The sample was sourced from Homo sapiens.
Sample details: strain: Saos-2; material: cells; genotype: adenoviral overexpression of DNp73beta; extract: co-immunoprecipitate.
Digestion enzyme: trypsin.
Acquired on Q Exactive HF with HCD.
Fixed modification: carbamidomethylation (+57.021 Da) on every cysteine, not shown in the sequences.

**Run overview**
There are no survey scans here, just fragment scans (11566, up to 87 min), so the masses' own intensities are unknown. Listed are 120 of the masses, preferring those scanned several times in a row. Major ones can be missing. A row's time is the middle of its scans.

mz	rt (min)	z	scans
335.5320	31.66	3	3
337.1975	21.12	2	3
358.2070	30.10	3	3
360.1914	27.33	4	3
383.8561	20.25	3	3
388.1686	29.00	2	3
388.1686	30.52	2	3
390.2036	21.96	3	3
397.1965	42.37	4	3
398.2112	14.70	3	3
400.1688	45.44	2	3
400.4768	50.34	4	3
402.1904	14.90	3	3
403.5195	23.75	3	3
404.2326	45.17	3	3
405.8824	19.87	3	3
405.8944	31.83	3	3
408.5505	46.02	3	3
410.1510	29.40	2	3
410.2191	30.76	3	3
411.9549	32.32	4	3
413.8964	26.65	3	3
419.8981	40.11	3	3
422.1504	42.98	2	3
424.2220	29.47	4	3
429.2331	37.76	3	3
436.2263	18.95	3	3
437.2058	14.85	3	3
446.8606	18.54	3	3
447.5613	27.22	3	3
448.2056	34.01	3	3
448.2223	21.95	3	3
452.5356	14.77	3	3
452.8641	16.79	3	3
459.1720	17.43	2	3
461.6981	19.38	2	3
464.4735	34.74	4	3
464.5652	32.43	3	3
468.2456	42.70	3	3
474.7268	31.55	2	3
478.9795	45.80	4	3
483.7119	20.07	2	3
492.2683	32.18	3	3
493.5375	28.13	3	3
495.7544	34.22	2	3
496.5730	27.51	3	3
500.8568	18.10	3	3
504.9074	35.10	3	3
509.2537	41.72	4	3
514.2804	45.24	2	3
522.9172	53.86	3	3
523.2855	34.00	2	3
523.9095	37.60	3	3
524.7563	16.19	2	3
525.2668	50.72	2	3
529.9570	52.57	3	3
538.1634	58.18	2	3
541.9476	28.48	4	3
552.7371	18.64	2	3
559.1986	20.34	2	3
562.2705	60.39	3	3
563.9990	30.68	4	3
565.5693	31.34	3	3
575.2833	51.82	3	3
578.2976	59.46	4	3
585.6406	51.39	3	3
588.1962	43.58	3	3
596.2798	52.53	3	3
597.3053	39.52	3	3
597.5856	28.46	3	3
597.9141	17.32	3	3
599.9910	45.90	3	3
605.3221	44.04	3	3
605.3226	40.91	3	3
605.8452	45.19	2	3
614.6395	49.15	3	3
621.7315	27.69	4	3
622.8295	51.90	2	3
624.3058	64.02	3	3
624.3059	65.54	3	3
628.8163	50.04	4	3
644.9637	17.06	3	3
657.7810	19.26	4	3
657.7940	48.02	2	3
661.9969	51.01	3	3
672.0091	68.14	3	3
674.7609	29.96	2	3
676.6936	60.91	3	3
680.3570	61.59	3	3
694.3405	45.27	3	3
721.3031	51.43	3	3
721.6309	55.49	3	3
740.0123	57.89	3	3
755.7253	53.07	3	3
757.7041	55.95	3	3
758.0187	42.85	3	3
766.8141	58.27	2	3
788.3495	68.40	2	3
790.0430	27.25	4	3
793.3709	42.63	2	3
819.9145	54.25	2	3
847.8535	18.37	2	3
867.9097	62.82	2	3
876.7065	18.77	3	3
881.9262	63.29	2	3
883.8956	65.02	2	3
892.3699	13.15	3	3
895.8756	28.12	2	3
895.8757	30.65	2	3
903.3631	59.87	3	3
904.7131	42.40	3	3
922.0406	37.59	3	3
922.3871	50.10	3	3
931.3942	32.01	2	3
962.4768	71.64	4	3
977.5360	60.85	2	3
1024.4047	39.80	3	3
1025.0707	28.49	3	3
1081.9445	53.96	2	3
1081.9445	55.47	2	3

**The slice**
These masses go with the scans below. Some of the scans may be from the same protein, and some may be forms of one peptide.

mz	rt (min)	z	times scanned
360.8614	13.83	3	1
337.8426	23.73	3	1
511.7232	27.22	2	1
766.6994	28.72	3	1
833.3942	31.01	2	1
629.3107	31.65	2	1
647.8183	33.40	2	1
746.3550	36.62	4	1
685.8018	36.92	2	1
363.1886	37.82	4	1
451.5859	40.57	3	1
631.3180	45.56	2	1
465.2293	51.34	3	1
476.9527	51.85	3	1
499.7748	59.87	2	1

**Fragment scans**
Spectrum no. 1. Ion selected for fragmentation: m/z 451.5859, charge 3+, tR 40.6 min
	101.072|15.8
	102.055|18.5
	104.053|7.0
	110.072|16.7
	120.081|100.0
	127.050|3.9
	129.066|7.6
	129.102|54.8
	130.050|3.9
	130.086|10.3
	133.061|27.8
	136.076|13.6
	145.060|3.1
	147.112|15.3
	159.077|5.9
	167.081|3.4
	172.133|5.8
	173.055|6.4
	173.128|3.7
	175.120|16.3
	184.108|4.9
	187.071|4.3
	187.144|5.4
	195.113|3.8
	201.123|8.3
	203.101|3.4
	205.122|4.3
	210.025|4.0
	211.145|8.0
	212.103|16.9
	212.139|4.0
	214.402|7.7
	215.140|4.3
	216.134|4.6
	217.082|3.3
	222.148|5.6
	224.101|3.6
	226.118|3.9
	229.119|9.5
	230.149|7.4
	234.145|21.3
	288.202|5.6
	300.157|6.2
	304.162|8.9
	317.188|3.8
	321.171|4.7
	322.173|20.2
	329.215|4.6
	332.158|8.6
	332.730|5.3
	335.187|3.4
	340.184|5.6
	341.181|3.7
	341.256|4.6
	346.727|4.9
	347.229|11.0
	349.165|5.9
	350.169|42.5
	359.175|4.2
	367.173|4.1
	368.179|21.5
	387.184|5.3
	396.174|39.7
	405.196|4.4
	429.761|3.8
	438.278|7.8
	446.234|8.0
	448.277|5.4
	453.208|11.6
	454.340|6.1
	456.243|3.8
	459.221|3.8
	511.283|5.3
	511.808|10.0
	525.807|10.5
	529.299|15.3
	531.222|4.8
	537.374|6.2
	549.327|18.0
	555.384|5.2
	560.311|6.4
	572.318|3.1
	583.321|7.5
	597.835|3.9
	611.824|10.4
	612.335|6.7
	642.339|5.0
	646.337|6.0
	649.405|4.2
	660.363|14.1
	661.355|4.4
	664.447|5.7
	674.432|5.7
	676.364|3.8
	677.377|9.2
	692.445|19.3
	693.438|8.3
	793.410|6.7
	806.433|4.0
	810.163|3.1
Leading candidate: TKVEAFQTTISK
Estimated confidence: 99%
Close rivals: -
Protein: Proteasome activator complex subunit 2 (PSME2, Q9UL46)
Fragment matches:
* 147.112 = y1
* 234.145 = y2
* 347.229 = y3
* 448.277 = y4
* 549.327 = y5
* 677.377 = y6
* 230.149 = b2
* 329.215 = b3
* 529.299 = b5
* 676.364 = b6
* 560.311 = b10^2
* 129.102 = y1-18
* 130.086 = y1-17
* 216.134 = y2-18
* 660.363 = y6-17
* 806.433 = y7-18
* 212.139 = b2-18
* 511.283 = b5-18
* 300.157 = internal VEA
* 101.072 = Q immonium
* 102.055 = E immonium
* 120.081 = F immonium

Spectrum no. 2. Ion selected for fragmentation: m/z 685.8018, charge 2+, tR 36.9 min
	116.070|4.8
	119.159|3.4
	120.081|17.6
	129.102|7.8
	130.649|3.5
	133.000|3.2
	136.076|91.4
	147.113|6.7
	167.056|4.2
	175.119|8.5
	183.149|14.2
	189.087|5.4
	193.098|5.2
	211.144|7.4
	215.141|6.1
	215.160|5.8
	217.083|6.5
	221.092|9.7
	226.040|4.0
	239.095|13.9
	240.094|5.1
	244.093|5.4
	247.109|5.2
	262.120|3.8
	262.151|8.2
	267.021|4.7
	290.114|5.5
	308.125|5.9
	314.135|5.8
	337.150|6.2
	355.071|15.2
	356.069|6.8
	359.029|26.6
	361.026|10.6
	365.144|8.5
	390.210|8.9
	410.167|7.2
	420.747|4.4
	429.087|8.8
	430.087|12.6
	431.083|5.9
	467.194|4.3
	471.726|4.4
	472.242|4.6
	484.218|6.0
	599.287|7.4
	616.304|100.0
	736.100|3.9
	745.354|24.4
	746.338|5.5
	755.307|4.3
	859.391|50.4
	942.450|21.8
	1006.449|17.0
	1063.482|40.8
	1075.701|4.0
Leading candidate: SGYGFNEPEQSR
Estimated confidence: 99%
Close rivals: -
Protein: DBIRD complex subunit ZNF326 (ZNF326, Q5BKZ1)
Fragment matches:
* 175.119 = y1
* 262.151 = y2
* 390.210 = y3
* 616.304 = y5
* 745.354 = y6
* 859.391 = y7
* 1063.482 = y9
* 308.125 = b3
* 365.144 = b4
* 755.307 = b7
* 290.114 = b3-18
* 337.150 = a4
* 193.098 = internal GY-28
* 221.092 = internal GY
* 244.093 = internal NE
* 262.120 = internal FN
* 120.081 = F immonium
* 136.076 = Y immonium

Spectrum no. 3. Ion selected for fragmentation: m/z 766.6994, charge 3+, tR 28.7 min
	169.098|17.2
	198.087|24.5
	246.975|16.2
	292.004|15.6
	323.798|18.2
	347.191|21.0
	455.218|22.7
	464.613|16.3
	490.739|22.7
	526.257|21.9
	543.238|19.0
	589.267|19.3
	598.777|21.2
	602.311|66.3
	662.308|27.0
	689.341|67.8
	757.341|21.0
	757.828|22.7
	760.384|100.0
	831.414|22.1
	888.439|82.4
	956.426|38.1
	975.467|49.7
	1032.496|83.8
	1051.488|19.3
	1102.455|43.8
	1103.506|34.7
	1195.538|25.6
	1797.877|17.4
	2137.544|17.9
Leading candidate: GSAPAADKEEPAAAGSGAASPSAAEK
Estimated confidence: 90%
Close rivals: -
Protein: Myristoylated alanine-rich C-kinase substrate (MARCKS, P29966)
Fragment matches:
* 347.191 = y3
* 602.311 = y6
* 689.341 = y7
* 760.384 = y8
* 831.414 = y9
* 888.439 = y10
* 975.467 = y11
* 1032.496 = y12
* 455.218 = b6
* 956.426 = b10
* 1195.538 = b13
* 662.308 = b15^2
* 198.087 = b3-18
* 589.267 = b13-18^2
* 169.098 = internal AP

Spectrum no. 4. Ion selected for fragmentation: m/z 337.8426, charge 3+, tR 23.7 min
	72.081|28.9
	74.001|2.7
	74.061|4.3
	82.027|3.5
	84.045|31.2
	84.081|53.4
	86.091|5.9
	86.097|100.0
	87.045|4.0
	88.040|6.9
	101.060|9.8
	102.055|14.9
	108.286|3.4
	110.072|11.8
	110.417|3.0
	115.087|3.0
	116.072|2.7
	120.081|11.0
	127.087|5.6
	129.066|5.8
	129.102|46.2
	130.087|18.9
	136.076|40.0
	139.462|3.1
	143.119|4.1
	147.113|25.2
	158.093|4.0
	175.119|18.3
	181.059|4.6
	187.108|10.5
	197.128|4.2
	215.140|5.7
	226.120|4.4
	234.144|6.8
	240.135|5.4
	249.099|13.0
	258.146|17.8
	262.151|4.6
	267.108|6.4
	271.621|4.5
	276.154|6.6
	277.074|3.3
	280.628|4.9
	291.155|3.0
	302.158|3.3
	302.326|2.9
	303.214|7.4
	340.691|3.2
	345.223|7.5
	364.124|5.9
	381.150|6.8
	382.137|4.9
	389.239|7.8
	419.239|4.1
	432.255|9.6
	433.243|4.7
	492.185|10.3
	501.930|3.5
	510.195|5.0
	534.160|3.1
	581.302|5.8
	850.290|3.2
Leading candidate: EHDQLIEK
Estimated confidence: 99%
Close rivals: -
Protein: Exportin-1 (XPO1, O14980)
Fragment matches:
* 147.113 = y1
* 74.061 = y1^2
* 276.154 = y2
* 389.239 = y3
* 267.108 = b2
* 382.137 = b3
* 510.195 = b4
* 129.102 = y1-18
* 130.087 = y1-17
* 258.146 = y2-18
* 249.099 = b2-18
* 364.124 = b3-18
* 492.185 = b4-18
* 102.055 = a1
* 381.150 = internal HDQ
* 84.045 = E-18 immonium
* 84.081 = K-17 immonium
* 86.097 = L/I immonium
* 88.040 = D immonium
* 110.072 = H immonium

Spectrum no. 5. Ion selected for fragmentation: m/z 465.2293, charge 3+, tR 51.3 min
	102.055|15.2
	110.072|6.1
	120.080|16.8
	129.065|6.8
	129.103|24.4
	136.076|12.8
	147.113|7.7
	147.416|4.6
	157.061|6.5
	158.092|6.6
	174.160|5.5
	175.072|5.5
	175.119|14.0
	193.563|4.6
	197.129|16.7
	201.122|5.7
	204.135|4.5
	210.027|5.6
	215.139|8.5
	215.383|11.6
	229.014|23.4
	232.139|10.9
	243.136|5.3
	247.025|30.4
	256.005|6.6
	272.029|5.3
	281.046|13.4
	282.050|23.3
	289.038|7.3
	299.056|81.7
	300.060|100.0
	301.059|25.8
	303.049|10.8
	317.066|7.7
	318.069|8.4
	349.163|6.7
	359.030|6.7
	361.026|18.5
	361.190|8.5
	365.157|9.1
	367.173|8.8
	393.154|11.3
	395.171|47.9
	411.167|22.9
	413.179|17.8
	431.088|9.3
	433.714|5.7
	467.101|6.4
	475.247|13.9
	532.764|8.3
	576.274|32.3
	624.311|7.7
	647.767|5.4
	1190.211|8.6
Leading candidate: KNIEEKSGM(ox)EGR
Estimated confidence: 90%
Close rivals: -
Protein: Troponin I, fast skeletal muscle (TNNI2, P48788)
Fragment matches:
* 175.119 = y1
* 232.139 = y2
* 361.190 = y3
* 576.274 = y10^2
* 243.136 = b4^2
* 158.092 = y1-17
* 102.055 = E immonium

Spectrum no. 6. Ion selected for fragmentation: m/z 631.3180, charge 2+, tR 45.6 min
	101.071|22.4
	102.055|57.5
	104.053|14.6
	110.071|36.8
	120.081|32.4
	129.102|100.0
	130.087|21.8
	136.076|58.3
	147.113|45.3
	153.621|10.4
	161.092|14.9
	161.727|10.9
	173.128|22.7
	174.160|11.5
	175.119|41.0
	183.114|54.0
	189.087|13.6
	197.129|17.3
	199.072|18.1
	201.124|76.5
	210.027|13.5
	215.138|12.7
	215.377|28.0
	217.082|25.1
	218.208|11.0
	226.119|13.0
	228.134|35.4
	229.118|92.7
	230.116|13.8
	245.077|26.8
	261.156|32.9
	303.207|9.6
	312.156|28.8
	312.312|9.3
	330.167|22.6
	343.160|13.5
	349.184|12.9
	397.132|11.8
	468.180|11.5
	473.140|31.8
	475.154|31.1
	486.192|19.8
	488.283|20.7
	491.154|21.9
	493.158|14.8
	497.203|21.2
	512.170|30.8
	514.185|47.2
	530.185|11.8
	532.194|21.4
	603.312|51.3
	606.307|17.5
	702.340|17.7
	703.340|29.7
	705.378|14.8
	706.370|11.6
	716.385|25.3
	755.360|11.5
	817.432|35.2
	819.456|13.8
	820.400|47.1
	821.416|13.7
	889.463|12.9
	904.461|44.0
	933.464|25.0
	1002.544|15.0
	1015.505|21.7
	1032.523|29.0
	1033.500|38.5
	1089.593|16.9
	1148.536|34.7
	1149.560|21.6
Leading candidate: LDESTIDNLNK
Estimated confidence: 99%
Close rivals: -
Protein: Glutaminyl-peptide cyclotransferase (QPCT, Q16769)
Fragment matches:
* 147.113 = y1
* 261.156 = y2
* 488.283 = y4
* 603.312 = y5
* 716.385 = y6
* 817.432 = y7
* 904.461 = y8
* 1033.500 = y9
* 1148.536 = y10
* 229.118 = b2
* 129.102 = y1-18
* 130.087 = y1-17
* 1015.505 = y9-18
* 201.124 = a2
* 330.167 = a3
* 343.160 = internal IDN
* 102.055 = E immonium

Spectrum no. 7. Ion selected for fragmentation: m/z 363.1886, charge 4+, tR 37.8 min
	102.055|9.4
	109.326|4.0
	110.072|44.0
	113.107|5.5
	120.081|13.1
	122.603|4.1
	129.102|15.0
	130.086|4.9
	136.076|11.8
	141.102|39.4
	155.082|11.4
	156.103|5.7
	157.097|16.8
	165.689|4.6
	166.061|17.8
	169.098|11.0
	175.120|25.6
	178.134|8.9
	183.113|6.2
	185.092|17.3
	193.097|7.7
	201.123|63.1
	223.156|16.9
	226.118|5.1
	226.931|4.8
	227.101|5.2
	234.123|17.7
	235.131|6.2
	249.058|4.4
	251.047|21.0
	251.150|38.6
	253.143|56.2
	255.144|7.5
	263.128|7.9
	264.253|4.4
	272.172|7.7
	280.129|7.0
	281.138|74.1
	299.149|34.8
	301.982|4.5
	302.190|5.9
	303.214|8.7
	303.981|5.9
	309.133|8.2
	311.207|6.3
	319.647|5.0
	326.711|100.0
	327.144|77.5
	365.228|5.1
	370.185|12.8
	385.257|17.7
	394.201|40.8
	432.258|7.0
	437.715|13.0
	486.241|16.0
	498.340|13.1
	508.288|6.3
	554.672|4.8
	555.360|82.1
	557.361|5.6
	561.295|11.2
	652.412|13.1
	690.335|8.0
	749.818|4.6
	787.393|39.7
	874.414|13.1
Leading candidate: DLLHPSPEEEKR
Estimated confidence: 99%
Close rivals: -
Protein: Small ribosomal subunit protein eS27 (RPS27, P42677)
Fragment matches:
* 175.120 = y1
* 303.214 = y2
* 432.258 = y3
* 561.295 = y4
* 690.335 = y5
* 787.393 = y6
* 394.201 = y6^2
* 874.414 = y7
* 437.715 = y7^2
* 486.241 = y8^2
* 370.185 = y9^3
* 201.123 = a2
* 102.055 = E immonium
* 110.072 = H immonium

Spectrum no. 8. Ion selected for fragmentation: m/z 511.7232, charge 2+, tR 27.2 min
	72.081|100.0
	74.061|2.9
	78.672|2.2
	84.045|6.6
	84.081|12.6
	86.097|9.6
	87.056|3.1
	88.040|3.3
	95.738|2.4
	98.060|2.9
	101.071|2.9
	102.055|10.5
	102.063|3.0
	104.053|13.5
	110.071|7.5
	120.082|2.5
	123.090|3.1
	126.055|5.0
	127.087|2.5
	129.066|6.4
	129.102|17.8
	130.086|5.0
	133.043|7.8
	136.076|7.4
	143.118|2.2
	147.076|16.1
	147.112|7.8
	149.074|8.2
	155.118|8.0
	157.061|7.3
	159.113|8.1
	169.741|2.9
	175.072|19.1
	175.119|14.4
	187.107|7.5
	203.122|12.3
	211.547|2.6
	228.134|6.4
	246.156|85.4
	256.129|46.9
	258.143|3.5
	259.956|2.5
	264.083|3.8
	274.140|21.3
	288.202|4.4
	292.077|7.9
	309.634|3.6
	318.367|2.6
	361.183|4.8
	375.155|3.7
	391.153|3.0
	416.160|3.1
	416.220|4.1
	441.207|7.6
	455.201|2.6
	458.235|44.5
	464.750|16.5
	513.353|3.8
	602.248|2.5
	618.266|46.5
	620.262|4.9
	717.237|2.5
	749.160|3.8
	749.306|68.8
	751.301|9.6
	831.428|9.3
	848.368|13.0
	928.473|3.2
Leading candidate: SSVMCPDAR
Estimated confidence: 99%
Close rivals: -
Protein: Progranulin (GRN, P28799)
Fragment matches:
* 175.119 = y1
* 246.156 = y2
* 361.183 = y3
* 458.235 = y4
* 618.266 = y5
* 309.634 = y5^2
* 749.306 = y6
* 375.155 = y6^2
* 848.368 = y7
* 175.072 = b2
* 274.140 = b3
* 441.207 = y4-17
* 157.061 = b2-18
* 256.129 = b3-18
* 147.076 = a2
* 159.113 = internal SV-28
* 187.107 = internal SV
* 264.083 = internal MC-28
* 292.077 = internal MC
* 72.081 = V immonium
* 88.040 = D immonium
* 104.053 = M immonium
* 133.043 = C(cam) immonium

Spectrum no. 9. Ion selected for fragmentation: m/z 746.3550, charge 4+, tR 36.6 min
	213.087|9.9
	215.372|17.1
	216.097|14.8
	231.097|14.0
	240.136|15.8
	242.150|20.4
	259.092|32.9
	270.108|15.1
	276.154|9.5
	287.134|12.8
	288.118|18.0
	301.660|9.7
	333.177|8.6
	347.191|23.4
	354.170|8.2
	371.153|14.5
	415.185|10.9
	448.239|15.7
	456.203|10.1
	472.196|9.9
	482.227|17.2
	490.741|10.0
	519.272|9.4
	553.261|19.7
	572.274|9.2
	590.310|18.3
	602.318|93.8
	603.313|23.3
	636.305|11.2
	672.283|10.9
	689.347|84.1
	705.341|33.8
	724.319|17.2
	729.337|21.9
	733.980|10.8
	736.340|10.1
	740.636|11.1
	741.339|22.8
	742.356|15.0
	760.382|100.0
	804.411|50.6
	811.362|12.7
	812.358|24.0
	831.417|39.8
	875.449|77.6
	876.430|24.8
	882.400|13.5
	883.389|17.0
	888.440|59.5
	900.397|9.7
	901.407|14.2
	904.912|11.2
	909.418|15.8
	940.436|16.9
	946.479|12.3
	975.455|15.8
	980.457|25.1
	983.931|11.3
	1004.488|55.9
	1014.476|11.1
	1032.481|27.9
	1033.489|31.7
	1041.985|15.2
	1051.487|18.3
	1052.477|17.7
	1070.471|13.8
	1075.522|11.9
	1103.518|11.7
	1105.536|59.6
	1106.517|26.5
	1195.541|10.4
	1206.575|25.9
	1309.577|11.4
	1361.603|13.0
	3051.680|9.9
Against scan 3, the neutral mass is about 684.31 Da heavier. The peaks in common include scan 3's y3, y6, y7, y8, y9, y10 and y12.
Leading candidate: EELQANGSAPAADKEEPAAAGSGAASPSAAEK
Estimated confidence: 90%
Close rivals: -
Protein: Myristoylated alanine-rich C-kinase substrate (MARCKS, P29966)
Fragment matches:
* 276.154 = y2
* 347.191 = y3
* 602.318 = y6
* 301.660 = y6^2
* 689.347 = y7
* 760.382 = y8
* 831.417 = y9
* 888.440 = y10
* 1032.481 = y12
* 1103.518 = y13
* 736.340 = y17^2
* 1041.985 = y23^2
* 1206.575 = y27^2
* 259.092 = b2
* 900.397 = b9
* 904.912 = b18^2
* 940.436 = b19^2
* 1014.476 = y12-18
* 1033.489 = y23-17^2
* 354.170 = b3-18
* 482.227 = b4-18
* 553.261 = b5-18
* 724.319 = b7-18
* 811.362 = b8-18
* 882.400 = b9-18
* 883.389 = b9-17
* 1309.577 = b29-18^2
* 231.097 = a2
* 216.097 = internal GSA
* 240.136 = internal APA
* 242.150 = internal LQ
* 287.134 = internal AAGS
Further peaks fit a co-eluting peptide: GETTTEAVDAATAEK (2+, m/z 747.35): b3 288.118, y4 448.239, y5 519.272, y6 590.310, y7 705.341, y8 804.411, y9 875.449, y10 1004.488, y11 1105.536

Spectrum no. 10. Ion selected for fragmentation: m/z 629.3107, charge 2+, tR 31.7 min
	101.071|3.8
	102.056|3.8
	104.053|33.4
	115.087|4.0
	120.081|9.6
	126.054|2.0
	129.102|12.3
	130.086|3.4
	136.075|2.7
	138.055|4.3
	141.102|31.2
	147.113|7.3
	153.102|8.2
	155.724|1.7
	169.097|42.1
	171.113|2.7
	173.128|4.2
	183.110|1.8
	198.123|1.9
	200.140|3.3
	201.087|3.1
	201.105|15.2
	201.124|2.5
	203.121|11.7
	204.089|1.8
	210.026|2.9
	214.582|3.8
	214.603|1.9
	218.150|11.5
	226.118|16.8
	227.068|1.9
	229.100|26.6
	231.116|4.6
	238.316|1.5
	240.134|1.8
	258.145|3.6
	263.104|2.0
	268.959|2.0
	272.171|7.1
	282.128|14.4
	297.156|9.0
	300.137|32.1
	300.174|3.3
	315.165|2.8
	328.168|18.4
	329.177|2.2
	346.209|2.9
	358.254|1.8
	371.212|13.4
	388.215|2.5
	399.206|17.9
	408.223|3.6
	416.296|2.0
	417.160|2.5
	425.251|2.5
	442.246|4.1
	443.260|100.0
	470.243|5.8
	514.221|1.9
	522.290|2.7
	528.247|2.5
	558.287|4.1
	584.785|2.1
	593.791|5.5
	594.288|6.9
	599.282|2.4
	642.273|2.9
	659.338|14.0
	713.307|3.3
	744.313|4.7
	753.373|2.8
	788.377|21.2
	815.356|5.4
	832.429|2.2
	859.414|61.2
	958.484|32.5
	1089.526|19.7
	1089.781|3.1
Leading candidate: MPTPDATTPQAK
Estimated confidence: 90%
Close rivals: -
Protein: Tyrosine 3-monooxygenase (TH, P07101)
Fragment matches:
* 147.113 = y1
* 218.150 = y2
* 346.209 = y3
* 443.260 = y4
* 229.100 = b2
* 815.356 = b8
* 129.102 = y1-18
* 130.086 = y1-17
* 200.140 = y2-18
* 201.124 = y2-17
* 425.251 = y4-18
* 201.105 = a2
* 297.156 = internal PQA
* 101.071 = Q immonium
* 104.053 = M immonium

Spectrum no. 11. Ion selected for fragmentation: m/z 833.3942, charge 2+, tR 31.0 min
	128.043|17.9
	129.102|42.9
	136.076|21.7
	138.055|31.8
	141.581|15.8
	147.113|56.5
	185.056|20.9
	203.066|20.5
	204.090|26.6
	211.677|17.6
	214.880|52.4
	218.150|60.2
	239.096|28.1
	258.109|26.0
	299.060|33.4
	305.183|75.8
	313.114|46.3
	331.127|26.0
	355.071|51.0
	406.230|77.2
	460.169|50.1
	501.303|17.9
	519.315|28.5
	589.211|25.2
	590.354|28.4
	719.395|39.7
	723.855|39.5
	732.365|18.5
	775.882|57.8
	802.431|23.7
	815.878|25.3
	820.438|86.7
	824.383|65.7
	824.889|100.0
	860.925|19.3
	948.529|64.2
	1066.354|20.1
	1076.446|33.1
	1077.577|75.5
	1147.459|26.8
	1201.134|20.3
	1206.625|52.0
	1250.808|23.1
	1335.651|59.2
Leading candidate: DSQEEEKTEALTSAK
Estimated confidence: 99%
Close rivals: -
Protein: Gelsolin (GSN, P06396)
Fragment matches:
* 147.113 = y1
* 218.150 = y2
* 305.183 = y3
* 406.230 = y4
* 519.315 = y5
* 590.354 = y6
* 719.395 = y7
* 820.438 = y8
* 948.529 = y9
* 1077.577 = y10
* 1206.625 = y11
* 1335.651 = y12
* 732.365 = y13^2
* 775.882 = y14^2
* 203.066 = b2
* 331.127 = b3
* 460.169 = b4
* 589.211 = b5
* 1076.446 = b9
* 129.102 = y1-18
* 501.303 = y5-18
* 802.431 = y8-18
* 723.855 = y13-17^2
* 185.056 = b2-18
* 313.114 = b3-18
* 824.383 = prec-18^2
* 824.889 = prec-17^2
* 258.109 = internal QE

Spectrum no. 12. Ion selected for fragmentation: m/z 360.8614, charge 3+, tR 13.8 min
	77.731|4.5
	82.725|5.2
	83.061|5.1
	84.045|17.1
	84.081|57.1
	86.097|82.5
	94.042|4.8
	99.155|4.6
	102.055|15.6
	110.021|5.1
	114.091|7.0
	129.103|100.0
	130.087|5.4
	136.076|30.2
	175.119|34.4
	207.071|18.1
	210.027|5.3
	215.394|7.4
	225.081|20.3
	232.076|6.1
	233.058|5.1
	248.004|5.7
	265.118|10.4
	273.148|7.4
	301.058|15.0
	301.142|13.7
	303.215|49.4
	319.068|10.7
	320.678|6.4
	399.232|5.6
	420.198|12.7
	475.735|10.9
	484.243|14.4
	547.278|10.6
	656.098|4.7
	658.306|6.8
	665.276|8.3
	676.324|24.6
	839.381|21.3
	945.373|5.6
Leading candidate: IKYEEDKR
Estimated confidence: 99%
Close rivals: -
Protein: Nexilin (NEXN, Q0ZGT2)
Fragment matches:
* 175.119 = y1
* 303.215 = y2
* 547.278 = y4
* 676.324 = y5
* 839.381 = y6
* 420.198 = y6^2
* 484.243 = y7^2
* 658.306 = y5-18
* 475.735 = y7-17^2
* 84.045 = E-18 immonium
* 84.081 = K-17 immonium
* 86.097 = L/I immonium
* 102.055 = E immonium
* 136.076 = Y immonium

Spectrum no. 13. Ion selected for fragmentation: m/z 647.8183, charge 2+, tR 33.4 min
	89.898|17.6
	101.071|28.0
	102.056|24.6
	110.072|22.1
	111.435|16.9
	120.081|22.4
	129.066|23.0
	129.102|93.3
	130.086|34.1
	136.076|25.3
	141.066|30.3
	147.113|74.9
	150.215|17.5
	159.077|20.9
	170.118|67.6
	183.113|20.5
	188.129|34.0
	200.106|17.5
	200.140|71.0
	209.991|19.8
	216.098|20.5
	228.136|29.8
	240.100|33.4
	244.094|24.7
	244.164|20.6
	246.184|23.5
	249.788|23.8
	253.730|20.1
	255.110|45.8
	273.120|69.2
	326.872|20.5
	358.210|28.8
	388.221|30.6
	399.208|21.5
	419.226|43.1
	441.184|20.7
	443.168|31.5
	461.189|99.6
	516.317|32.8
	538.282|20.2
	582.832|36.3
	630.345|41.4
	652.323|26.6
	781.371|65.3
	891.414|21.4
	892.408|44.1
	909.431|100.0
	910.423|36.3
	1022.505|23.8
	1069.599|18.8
Leading candidate: GTNIQENEYVK
Estimated confidence: 99%
Close rivals: -
Protein: Protein pelota homolog (PELO, Q9BRX2)
Fragment matches:
* 147.113 = y1
* 246.184 = y2
* 538.282 = y4
* 652.323 = y5
* 781.371 = y6
* 909.431 = y7
* 1022.505 = y8
* 159.077 = b2
* 273.120 = b3
* 129.102 = y1-18
* 130.086 = y1-17
* 891.414 = y7-18
* 892.408 = y7-17
* 141.066 = b2-18
* 255.110 = b3-18
* 101.071 = Q immonium
* 102.056 = E immonium
* 136.076 = Y immonium

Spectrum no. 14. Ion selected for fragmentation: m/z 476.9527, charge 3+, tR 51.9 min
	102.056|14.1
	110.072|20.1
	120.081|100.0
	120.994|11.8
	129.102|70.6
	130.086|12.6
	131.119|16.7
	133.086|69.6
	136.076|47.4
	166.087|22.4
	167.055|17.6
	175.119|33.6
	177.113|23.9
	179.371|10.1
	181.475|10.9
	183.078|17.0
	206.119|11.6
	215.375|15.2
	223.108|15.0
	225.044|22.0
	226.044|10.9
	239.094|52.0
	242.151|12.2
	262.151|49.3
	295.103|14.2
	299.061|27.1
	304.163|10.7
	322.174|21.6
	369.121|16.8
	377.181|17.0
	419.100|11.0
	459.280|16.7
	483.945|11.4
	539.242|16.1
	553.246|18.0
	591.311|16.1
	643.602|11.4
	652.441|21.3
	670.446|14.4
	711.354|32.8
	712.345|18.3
Leading candidate: unknown

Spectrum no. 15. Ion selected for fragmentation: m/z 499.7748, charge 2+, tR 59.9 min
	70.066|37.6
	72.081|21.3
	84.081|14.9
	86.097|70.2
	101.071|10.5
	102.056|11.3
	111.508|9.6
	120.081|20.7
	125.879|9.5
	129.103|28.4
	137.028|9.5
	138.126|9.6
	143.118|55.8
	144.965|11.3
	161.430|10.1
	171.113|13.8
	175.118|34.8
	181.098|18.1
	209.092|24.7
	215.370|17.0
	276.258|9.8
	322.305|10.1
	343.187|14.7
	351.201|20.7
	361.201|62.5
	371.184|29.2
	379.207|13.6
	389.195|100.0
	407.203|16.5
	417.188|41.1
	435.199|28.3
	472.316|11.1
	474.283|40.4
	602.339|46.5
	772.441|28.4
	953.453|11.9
Leading candidate: EPGLQIWR
Estimated confidence: 90%
Close rivals: -
Protein: Gelsolin (GSN, P06396)
Fragment matches:
* 175.118 = y1
* 361.201 = y2
* 474.283 = y3
* 602.339 = y4
* 772.441 = y6
* 343.187 = y2-18
* 209.092 = b2-18
* 102.056 = a1
* 70.066 = P immonium
* 86.097 = L/I immonium
* 101.071 = Q immonium

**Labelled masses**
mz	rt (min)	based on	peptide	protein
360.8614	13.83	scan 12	IKYEEDKR	NEXN
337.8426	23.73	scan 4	EHDQLIEK	XPO1
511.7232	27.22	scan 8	SSVMCPDAR	GRN
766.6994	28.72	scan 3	GSAPAADKEEPAAAGSGAASPSAAEK	MARCKS
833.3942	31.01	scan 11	DSQEEEKTEALTSAK	GSN
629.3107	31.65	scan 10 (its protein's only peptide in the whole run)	MPTPDATTPQAK	TH (rests on one peptide)
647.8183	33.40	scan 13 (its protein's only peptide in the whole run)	GTNIQENEYVK	PELO (rests on one peptide)
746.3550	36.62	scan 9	EELQANGSAPAADKEEPAAAGSGAASPSAAEK	MARCKS
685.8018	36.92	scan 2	SGYGFNEPEQSR	ZNF326
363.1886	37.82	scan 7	DLLHPSPEEEKR	RPS27
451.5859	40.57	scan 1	TKVEAFQTTISK	PSME2
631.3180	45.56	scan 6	LDESTIDNLNK	QPCT
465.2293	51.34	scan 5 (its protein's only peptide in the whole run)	KNIEEKSGM(ox)EGR	TNNI2 (rests on one peptide)
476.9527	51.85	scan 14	unknown	-
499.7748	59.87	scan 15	EPGLQIWR	GSN

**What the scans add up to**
- Scans 3 and 9: 2 peptides of Myristoylated alanine-rich C-kinase substrate (MARCKS, P29966). These scans cover residues 56-87 of its 332 residues.
- Scans 11 and 15: 2 peptides of Gelsolin (GSN, P06396). These scans cover residues 65-72 and 714-728 of its 782 residues.